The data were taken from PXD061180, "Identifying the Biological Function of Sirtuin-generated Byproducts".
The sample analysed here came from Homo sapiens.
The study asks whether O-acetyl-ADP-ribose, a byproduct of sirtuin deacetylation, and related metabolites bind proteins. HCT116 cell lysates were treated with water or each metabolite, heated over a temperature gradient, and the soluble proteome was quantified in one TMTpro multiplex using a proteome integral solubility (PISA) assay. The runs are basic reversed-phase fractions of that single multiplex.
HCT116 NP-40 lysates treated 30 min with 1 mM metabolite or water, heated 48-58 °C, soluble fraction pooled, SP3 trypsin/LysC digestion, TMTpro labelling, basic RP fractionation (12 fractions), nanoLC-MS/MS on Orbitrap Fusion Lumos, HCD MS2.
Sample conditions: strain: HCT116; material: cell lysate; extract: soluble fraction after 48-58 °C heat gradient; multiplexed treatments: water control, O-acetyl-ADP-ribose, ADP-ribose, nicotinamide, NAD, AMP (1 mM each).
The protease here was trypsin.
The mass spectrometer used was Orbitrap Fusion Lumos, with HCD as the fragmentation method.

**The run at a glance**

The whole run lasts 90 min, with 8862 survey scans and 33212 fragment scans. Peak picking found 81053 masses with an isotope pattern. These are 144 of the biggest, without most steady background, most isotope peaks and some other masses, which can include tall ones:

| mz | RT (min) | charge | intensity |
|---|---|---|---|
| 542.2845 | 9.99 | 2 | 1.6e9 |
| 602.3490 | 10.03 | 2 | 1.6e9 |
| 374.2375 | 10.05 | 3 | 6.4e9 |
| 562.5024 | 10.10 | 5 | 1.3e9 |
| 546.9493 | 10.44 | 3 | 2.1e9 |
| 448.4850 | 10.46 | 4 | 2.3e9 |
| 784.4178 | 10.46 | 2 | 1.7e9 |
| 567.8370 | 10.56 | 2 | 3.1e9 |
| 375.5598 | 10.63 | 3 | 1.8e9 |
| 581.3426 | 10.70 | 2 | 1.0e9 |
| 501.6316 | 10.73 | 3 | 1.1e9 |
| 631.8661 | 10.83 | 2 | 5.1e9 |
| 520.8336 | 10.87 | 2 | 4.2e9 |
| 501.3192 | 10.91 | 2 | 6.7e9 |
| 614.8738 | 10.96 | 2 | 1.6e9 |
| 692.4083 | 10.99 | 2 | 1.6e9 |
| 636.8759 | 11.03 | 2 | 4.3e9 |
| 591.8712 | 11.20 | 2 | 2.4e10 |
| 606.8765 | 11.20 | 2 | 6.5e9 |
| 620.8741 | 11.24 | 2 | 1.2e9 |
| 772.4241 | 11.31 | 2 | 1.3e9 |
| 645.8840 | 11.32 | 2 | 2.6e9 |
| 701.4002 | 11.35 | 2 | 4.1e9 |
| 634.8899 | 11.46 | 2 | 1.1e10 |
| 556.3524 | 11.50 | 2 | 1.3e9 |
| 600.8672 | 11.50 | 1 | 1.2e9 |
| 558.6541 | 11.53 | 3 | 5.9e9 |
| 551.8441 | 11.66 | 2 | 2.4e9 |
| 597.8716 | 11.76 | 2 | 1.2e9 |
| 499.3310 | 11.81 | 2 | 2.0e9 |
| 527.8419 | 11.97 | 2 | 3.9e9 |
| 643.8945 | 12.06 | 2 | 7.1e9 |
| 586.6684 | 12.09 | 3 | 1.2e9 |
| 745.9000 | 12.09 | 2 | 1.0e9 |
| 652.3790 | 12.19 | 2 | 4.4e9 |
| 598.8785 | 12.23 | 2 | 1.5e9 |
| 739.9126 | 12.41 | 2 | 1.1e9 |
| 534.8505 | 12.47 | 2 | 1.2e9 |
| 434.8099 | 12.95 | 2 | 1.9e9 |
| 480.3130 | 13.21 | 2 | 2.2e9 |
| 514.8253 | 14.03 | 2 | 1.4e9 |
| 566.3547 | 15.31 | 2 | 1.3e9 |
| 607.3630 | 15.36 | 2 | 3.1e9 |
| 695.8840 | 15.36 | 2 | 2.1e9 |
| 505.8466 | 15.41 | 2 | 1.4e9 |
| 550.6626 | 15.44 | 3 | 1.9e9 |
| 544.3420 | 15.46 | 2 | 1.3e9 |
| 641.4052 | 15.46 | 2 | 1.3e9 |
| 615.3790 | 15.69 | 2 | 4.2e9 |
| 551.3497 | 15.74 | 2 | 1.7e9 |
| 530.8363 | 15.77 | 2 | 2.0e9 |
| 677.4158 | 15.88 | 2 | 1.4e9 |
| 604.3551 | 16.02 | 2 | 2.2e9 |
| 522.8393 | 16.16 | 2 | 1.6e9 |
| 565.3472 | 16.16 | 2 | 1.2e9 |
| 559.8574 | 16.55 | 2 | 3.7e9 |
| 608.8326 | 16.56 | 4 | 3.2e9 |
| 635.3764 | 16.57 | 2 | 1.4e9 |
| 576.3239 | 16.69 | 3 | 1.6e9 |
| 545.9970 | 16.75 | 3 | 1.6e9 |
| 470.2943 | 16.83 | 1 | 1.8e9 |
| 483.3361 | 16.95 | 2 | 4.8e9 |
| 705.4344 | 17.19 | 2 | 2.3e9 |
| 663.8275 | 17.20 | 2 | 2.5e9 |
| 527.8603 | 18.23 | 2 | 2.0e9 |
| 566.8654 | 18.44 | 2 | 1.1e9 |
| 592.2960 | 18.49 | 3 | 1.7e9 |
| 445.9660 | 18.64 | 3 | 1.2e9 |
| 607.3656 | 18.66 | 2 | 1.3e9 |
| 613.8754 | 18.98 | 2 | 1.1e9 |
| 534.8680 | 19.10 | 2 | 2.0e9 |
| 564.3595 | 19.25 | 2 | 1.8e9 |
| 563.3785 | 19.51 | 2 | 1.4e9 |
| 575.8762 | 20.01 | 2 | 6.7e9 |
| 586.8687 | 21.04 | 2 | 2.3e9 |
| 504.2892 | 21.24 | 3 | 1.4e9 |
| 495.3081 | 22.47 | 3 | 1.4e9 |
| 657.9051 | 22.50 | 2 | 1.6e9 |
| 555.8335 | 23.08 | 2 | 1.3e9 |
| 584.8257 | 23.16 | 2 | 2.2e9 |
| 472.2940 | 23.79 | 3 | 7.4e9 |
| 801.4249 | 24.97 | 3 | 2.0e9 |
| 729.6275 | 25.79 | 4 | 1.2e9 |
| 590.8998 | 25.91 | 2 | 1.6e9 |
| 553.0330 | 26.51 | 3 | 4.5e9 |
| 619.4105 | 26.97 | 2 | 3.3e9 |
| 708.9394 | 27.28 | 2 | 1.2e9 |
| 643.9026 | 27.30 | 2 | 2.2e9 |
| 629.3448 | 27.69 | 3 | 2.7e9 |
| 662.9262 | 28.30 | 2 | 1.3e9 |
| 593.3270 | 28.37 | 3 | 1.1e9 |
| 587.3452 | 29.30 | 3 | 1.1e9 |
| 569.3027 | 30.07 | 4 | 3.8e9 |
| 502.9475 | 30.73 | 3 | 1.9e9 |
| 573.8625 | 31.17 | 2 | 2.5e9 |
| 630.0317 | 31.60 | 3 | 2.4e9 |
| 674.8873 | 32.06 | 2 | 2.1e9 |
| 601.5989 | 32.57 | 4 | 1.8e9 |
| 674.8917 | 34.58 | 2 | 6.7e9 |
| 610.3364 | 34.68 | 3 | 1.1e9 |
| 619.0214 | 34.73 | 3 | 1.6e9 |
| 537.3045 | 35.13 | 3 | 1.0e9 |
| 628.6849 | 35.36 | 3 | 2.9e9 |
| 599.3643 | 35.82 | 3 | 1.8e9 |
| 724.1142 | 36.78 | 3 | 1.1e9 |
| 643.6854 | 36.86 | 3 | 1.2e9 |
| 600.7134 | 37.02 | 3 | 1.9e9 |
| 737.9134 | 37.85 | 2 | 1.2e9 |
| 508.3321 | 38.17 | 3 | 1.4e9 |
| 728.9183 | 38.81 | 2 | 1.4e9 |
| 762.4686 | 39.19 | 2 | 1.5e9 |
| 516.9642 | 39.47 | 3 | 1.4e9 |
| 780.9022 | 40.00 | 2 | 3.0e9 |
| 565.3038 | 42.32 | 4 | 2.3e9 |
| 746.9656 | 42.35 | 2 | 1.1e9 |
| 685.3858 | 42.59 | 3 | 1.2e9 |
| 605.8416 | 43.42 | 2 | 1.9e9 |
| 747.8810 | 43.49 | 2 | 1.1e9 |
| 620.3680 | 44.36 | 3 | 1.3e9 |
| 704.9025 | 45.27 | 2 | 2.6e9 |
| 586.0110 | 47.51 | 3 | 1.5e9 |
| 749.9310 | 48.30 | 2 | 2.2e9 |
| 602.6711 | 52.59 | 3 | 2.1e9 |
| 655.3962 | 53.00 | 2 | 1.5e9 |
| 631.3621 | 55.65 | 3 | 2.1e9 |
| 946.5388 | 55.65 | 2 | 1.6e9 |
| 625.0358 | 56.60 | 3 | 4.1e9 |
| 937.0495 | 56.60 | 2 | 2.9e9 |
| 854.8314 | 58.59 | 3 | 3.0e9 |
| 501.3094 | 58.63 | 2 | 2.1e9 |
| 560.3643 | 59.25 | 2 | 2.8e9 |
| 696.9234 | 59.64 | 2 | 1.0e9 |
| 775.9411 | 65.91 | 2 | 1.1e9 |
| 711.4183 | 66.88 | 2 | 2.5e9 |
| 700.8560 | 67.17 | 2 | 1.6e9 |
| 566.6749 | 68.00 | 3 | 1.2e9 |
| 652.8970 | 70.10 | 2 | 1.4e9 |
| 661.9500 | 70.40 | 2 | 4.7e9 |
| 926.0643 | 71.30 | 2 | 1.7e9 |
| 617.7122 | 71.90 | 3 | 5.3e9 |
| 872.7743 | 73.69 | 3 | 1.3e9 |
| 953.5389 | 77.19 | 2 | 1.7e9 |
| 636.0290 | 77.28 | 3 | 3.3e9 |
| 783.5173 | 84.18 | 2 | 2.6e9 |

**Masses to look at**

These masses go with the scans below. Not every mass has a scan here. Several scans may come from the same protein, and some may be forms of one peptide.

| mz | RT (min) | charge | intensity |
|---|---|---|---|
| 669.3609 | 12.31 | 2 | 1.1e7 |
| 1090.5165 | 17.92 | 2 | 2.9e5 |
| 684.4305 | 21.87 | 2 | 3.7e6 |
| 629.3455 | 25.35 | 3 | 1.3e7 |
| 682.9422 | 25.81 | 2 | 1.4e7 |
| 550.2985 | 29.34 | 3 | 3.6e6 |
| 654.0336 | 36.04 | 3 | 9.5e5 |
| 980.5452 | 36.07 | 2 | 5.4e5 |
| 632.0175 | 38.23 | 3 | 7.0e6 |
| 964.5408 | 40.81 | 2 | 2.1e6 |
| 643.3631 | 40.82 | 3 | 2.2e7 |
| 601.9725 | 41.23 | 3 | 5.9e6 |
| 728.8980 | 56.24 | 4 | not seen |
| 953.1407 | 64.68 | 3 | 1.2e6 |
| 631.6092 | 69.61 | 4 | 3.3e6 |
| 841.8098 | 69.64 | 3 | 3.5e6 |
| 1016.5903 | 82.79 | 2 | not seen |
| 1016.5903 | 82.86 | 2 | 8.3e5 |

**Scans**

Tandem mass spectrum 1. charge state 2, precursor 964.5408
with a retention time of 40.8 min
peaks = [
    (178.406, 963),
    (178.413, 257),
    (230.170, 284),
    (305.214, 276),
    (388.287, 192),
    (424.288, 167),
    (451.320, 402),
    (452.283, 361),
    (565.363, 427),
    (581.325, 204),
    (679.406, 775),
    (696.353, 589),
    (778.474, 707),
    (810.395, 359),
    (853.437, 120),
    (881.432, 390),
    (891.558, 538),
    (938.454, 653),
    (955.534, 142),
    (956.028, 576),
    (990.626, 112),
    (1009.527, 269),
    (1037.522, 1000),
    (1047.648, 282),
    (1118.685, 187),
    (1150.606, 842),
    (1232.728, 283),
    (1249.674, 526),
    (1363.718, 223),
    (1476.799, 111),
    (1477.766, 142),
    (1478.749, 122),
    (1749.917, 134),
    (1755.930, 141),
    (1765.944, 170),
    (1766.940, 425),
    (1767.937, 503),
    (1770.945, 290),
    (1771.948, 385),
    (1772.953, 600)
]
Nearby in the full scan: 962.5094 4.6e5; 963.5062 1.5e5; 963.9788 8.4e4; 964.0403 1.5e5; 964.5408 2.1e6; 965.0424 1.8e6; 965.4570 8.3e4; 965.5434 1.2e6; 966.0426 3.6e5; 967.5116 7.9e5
Marked peaks:
305.21: tag ion
424.29: a1
451.32: y1
452.28: b1
565.36: y2
581.33: b2
679.41: y3
696.35: b3
778.47: y4
810.40: b4
853.44: a5
881.43: b5
891.56: y5
938.45: b6
955.53: parent-H2O 2+
956.03: parent-NH3 2+
990.63: y6
1009.53: a7
1037.52: b7
1047.65: y7
1118.69: y8
1150.61: b8
1232.73: y9
1249.67: b9
1363.72: b10
1476.80: y11
1477.77: b11
Shortlist:
* (+304.21)-FEDNAGVIVNNK(+304.21) 99%

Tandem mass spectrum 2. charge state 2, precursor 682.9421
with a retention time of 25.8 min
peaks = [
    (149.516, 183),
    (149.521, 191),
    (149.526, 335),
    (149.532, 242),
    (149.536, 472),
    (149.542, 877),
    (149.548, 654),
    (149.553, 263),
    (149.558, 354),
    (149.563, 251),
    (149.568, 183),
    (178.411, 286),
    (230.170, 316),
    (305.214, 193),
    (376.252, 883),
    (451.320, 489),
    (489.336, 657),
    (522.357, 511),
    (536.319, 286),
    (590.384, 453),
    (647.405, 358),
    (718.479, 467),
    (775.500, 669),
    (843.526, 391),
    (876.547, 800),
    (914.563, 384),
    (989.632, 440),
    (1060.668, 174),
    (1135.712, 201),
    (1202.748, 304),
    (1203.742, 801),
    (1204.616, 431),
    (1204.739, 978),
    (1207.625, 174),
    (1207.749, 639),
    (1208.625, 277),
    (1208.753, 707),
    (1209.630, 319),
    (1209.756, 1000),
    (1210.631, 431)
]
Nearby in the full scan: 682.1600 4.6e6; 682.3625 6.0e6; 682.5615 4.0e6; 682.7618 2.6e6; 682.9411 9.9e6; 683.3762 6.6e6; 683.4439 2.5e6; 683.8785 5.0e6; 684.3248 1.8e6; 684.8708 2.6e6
Marked peaks:
305.21: tag ion
376.25: b1
451.32: y1
489.34: b2
522.36: y2
590.38: b3
647.41: b4
718.48: y4
775.50: y5
843.53: b6
876.55: y6
914.56: b7
989.63: y7
Shortlist:
* (+304.21)-AITGPVAK(+304.21) 99%

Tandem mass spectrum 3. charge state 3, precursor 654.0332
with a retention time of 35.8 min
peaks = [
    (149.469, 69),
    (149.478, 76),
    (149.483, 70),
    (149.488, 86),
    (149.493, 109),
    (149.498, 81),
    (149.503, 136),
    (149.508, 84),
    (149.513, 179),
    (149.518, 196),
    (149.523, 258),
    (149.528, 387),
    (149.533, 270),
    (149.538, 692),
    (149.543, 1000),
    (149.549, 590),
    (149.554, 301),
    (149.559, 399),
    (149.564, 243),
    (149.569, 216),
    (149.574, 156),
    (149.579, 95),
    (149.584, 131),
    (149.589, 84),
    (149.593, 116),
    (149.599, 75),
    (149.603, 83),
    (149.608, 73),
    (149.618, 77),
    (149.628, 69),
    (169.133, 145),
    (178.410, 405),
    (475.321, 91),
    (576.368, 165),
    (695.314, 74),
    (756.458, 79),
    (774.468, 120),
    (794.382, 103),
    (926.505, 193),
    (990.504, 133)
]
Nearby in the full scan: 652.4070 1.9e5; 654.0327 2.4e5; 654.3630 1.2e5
Marked peaks:
475.32: b2
576.37: b3
695.31: y6
756.46: b5-H2O
774.47: b5
794.38: y7
926.51: y9-CH4SO
990.50: y9
Shortlist:
* (+304.21)-AVTPTPVPVVGSQM(+15.99)TR 90%

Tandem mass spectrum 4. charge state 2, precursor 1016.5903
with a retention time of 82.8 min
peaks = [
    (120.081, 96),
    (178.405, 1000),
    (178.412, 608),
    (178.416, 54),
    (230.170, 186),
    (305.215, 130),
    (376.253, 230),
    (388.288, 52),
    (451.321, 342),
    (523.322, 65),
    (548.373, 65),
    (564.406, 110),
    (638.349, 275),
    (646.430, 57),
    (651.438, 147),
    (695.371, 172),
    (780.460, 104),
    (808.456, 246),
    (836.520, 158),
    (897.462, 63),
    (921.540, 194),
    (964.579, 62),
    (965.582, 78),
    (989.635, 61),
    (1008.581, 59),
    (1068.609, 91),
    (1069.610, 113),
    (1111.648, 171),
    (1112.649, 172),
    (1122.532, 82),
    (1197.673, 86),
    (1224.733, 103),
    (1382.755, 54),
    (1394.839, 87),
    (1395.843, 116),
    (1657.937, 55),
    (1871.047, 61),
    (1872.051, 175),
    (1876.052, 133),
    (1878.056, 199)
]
Marked peaks:
120.08: Imm-F
305.22: tag ion
376.25: b1
451.32: y1
523.32: b2
564.41: y2
638.35: b3
651.44: y3
695.37: b4
780.46: a5
808.46: b5
836.52: y5
921.54: b6
964.58: y6
1068.61: b7
1069.61: b7 iso1
1111.65: y7
1112.65: y7 iso1
1224.73: y8
1394.84: y10
1395.84: y10 iso1
Shortlist:
* (+304.21)-AFDGIIFQGQSLK(+304.21) 99%

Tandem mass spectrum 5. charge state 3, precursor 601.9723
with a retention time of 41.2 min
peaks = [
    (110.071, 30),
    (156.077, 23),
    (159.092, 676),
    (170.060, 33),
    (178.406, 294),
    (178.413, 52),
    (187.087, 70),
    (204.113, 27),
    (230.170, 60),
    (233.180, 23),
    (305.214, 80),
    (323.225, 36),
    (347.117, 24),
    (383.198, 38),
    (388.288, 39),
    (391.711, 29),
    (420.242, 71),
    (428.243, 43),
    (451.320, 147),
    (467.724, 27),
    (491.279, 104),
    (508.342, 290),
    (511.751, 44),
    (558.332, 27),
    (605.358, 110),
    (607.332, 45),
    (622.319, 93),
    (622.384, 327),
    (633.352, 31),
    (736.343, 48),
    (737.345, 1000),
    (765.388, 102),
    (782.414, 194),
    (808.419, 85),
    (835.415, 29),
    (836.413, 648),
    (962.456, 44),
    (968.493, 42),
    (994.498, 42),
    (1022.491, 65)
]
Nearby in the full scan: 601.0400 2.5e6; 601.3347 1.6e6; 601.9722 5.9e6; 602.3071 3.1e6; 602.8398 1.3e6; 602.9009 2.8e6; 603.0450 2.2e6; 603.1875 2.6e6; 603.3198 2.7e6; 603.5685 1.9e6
Marked peaks:
159.09: Imm-W
305.21: tag ion
347.12: WC(+57.02) internal
383.20: y4-NH3 2+
391.71: y4 2+
420.24: b1
451.32: y1
491.28: b2
508.34: y2
605.36: y3-NH3
622.32: b3
622.38: y3
737.35: b4
765.39: y4-NH3
782.41: y4
808.42: a5
836.41: b5
968.49: y5
994.50: a6
1022.49: b6
Shortlist:
* (+304.21)-DAMDVWC(+57.02)NGK(+304.21) 99%

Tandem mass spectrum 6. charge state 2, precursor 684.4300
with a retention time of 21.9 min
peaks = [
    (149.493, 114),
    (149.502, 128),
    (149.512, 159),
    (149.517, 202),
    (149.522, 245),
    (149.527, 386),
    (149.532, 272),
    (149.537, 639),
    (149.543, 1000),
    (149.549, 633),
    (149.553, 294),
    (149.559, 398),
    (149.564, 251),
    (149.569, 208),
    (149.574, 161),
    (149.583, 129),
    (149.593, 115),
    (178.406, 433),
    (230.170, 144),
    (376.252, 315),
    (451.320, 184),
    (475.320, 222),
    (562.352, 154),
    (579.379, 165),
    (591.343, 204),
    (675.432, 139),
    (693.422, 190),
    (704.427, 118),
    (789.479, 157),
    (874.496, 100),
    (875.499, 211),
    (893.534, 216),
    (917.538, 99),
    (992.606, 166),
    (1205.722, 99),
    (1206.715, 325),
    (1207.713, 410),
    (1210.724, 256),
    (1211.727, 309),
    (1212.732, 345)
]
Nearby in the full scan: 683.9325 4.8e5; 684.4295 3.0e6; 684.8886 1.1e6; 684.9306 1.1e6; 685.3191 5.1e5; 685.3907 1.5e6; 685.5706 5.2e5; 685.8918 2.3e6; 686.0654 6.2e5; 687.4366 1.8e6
Marked peaks:
376.25: b1
451.32: y1
475.32: b2
562.35: b3
579.38: y3
675.43: b4
693.42: y4
789.48: b5
893.53: y6
917.54: b7
992.61: y7
Shortlist:
* (+304.21)-AVSLNGAK(+304.21) 99%

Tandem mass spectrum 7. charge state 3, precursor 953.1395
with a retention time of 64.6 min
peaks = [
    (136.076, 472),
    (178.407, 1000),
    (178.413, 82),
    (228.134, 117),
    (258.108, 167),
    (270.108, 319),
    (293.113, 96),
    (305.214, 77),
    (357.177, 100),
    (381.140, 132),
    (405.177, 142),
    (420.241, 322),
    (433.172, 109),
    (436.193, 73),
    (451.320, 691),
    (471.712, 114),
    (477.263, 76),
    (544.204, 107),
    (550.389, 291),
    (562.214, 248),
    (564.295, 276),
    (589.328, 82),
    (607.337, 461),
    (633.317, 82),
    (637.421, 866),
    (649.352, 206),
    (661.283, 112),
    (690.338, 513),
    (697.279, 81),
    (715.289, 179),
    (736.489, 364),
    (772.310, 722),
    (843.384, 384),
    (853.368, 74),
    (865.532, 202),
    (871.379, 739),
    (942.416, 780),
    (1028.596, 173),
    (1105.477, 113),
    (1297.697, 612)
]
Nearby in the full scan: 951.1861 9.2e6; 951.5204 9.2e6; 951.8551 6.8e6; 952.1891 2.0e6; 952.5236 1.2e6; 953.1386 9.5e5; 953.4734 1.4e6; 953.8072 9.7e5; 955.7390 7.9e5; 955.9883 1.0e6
Marked peaks:
136.08: Imm-Y
228.13: VQ internal
258.11: QE internal
270.11: PGD internal
293.11: YE internal
305.21: tag ion
357.18: VQE internal
420.24: b1
433.17: PGDY internal
451.32: y1
477.26: b2
550.39: y2
562.21: PGDYE internal
564.30: b3
637.42: y3
649.35: y9 2+
661.28: PGDYEV internal
697.28: b4-H2O
715.29: b4
736.49: y4
772.31: b5
843.38: a6
853.37: b6-H2O
865.53: y5
871.38: b6
942.42: b7
1028.60: y6
1105.48: b8
1297.70: y9
Shortlist:
* (+304.21)-DGSC(+47.98)GVAYVVQEPGDYEVSVK(+304.21) 90%

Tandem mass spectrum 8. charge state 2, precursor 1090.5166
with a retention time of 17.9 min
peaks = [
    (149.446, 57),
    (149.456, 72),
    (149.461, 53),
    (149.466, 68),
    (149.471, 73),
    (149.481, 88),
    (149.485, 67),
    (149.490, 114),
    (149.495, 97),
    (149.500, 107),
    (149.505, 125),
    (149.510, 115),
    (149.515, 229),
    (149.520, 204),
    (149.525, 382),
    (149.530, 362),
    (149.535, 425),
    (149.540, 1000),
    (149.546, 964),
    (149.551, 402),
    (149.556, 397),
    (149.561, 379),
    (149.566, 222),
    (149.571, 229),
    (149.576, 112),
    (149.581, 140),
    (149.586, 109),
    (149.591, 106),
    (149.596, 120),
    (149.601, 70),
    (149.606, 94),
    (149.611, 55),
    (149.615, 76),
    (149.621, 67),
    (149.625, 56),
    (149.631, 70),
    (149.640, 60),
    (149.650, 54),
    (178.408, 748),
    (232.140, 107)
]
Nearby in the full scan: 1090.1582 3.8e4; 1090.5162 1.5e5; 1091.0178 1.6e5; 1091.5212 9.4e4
Marked peaks:
232.14: y2
Shortlist:
* (+304.21)-STLTSSYNC(+57.02)PSPYADGR 60%

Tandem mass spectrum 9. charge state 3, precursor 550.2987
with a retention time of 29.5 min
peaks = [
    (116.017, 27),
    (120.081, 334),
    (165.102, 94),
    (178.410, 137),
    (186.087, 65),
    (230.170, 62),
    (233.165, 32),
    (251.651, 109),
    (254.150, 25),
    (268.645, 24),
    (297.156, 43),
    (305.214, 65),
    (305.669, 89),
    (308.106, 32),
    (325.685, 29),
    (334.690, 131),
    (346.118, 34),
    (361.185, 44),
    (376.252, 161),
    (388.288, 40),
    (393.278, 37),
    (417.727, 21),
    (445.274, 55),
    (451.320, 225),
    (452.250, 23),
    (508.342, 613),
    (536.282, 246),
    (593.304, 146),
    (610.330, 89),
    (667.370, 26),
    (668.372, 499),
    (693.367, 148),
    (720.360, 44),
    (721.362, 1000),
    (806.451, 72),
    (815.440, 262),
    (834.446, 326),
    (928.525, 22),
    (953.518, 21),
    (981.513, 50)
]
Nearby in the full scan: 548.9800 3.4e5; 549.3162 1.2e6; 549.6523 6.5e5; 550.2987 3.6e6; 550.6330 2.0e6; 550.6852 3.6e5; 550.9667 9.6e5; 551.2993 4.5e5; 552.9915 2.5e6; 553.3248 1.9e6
Marked peaks:
120.08: Imm-F
186.09: GQ internal
305.21: tag ion
308.11: FC(+57.02) internal
334.69: y3 2+
346.12: C(+57.02)GQ internal
376.25: b1
451.32: y1
508.34: y2
536.28: b2
593.30: b3
668.37: y3
693.37: a4
721.36: b4
806.45: a5
815.44: y4
834.45: b5
928.53: y5
953.52: a6
981.51: b6
Shortlist:
* (+304.21)-AC(+57.02)GQIFC(+57.02)GK(+304.21) 99%

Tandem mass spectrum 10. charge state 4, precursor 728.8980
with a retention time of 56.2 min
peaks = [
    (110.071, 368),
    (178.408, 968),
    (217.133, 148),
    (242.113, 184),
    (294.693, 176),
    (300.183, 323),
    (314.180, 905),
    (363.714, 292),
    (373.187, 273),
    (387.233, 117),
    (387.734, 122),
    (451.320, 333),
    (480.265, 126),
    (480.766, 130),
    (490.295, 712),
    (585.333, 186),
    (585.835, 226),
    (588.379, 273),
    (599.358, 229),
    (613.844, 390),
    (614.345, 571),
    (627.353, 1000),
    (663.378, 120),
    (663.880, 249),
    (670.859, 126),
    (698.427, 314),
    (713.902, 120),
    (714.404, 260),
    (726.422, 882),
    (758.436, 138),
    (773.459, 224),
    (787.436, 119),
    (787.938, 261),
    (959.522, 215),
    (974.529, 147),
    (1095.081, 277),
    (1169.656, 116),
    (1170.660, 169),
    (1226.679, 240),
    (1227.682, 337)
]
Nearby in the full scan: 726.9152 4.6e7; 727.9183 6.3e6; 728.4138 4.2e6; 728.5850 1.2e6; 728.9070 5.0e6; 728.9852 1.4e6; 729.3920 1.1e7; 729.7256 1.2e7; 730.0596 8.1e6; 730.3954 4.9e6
Marked peaks:
110.07: Imm-H
242.11: PGS internal
294.69: y2 2+
314.18: b3 2+
363.71: b4 2+
373.19: PFQ internal
387.23: y5 2+
451.32: y1
480.27: y7 2+
480.77: y7 2+ iso1
490.30: b2
585.33: y9 2+
585.84: y9 2+ iso1
588.38: y2
599.36: a3
613.84: y10 2+
614.35: y10 2+ iso1
627.35: b3
663.38: y11 2+
698.43: y4-H2O
713.90: y12 2+
726.42: b4
773.46: y5
787.44: y13 2+
959.52: y7
1169.66: y9
1226.68: y10
1227.68: y10 iso1
Shortlist:
* (+304.21)-GQHVPGSPFQFTVGPLGEGGAHK(+304.21) 99%

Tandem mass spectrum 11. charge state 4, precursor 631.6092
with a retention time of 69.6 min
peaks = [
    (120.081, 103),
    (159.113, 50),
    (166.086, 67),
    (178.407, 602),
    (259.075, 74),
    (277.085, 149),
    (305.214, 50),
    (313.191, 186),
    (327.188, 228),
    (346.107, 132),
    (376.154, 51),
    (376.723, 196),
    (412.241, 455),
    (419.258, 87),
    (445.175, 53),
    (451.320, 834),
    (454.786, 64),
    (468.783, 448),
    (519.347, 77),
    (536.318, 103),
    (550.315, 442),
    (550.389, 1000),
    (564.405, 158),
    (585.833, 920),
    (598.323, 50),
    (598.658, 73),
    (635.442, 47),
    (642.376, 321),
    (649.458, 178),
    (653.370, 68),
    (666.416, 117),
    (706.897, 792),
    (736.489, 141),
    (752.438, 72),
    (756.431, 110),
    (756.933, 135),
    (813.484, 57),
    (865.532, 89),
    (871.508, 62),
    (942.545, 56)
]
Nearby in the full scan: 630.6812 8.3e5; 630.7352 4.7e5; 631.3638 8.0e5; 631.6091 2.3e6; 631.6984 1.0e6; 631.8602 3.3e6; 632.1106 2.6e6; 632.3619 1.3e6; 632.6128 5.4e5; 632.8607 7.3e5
Marked peaks:
259.08: M(+15.99)E-H2O internal
277.09: M(+15.99)E internal
305.21: tag ion
327.19: b3 2+
376.15: EVM(+15.99) internal
376.72: b4 2+
412.24: b5 2+
419.26: b1
451.32: y1
468.78: b6 2+
550.32: b7 2+
550.39: y2
585.83: b8 2+
642.38: b9 2+
649.46: y3
653.37: b3
706.90: b10 2+
736.49: y4
752.44: b4
756.43: b11 2+
756.93: b11 2+ iso1
865.53: y5
Shortlist:
* (+304.21)-NPHVALYALEVM(+15.99)ESVVK(+304.21) 99%

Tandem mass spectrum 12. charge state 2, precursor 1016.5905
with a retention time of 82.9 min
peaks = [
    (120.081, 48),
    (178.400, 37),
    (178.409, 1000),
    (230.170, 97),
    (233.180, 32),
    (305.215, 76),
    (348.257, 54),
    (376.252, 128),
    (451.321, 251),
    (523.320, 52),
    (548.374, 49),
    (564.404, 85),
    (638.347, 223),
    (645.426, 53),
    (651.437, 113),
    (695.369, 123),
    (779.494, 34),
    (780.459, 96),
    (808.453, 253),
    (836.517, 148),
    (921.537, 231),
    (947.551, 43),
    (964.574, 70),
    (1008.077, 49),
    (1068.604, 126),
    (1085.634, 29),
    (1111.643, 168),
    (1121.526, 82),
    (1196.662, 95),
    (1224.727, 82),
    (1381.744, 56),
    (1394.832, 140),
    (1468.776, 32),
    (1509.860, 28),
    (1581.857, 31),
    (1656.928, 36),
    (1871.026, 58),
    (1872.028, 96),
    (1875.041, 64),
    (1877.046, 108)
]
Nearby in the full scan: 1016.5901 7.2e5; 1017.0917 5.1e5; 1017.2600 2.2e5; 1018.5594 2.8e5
The same precursor as scan 4 and at about the same time. Shared peaks include that scan's y1, y2, y3, y5, y6, y7, y8 and y10.
Marked peaks:
120.08: Imm-F
305.22: tag ion
348.26: a1
376.25: b1
451.32: y1
523.32: b2
564.40: y2
638.35: b3
651.44: y3
695.37: b4
779.49: y4
780.46: a5
808.45: b5
836.52: y5
921.54: b6
947.55: y6-NH3
964.57: y6
1008.08: parent-NH3 2+
1068.60: b7
1111.64: y7
1196.66: b8
1224.73: y8
1381.74: b10
1394.83: y10
1468.78: b11
1509.86: y11
1581.86: b12
1656.93: y12
Shortlist:
* (+304.21)-AFDGIIFQGQSLK(+304.21) 99%

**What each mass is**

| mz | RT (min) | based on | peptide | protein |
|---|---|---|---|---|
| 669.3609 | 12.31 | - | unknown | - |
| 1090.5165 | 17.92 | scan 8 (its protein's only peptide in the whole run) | (+304.21)-STLTSSYNC(+57.02)PSPYADGR (uncertain) | CELSR2, if the peptide is right (rests on one peptide) |
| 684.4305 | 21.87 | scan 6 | (+304.21)-AVSLNGAK(+304.21) | FLNA |
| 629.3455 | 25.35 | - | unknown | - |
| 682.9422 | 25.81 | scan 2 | (+304.21)-AITGPVAK(+304.21) | RPL23 |
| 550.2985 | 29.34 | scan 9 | (+304.21)-AC(+57.02)GQIFC(+57.02)GK(+304.21) | HGS |
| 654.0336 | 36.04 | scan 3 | (+304.21)-AVTPTPVPVVGSQM(+15.99)TR | U2AF2 |
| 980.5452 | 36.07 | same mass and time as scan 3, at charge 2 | (+304.21)-AVTPTPVPVVGSQM(+15.99)TR | U2AF2 |
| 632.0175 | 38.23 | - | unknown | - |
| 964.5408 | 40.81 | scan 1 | (+304.21)-FEDNAGVIVNNK(+304.21) | RPL23 |
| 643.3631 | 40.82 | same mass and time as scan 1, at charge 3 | (+304.21)-FEDNAGVIVNNK(+304.21) | RPL23 |
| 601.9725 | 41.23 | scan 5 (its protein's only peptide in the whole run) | (+304.21)-DAMDVWC(+57.02)NGK(+304.21) | FAIM (rests on one peptide) |
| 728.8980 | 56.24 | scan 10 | (+304.21)-GQHVPGSPFQFTVGPLGEGGAHK(+304.21) | FLNA (or a close relative) |
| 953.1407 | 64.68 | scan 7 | (+304.21)-DGSC(+47.98)GVAYVVQEPGDYEVSVK(+304.21) | FLNA |
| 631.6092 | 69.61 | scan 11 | (+304.21)-NPHVALYALEVM(+15.99)ESVVK(+304.21) | HGS |
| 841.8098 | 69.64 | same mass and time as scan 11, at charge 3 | (+304.21)-NPHVALYALEVM(+15.99)ESVVK(+304.21) | HGS |
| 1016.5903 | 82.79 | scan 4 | (+304.21)-AFDGIIFQGQSLK(+304.21) | U2AF2 |
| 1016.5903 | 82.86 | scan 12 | (+304.21)-AFDGIIFQGQSLK(+304.21) | U2AF2 |

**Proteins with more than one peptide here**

- Scans 1 and 2: 2 peptides of Large ribosomal subunit protein uL14 (RPL23, P62829). These scans cover residues 98-109 and 116-123 of its 140 residues.
- Scans 3, 4 and 12: 2 peptides of Splicing factor U2AF 65 kDa subunit (U2AF2, P26368). These scans cover residues 131-146 and 213-225 of its 475 residues.
- Scans 6, 7 and 10: 3 peptides of Filamin-A (FLNA, P21333). These scans cover residues 2218-2240, 2290-2310 and 2354-2361 of its 2647 residues. 1 of the peptides could also come from a close relative.
- Scans 9 and 11: 2 peptides of Hepatocyte growth factor-regulated tyrosine kinase substrate (HGS, O14964). These scans cover residues 57-73 and 184-192 of its 777 residues.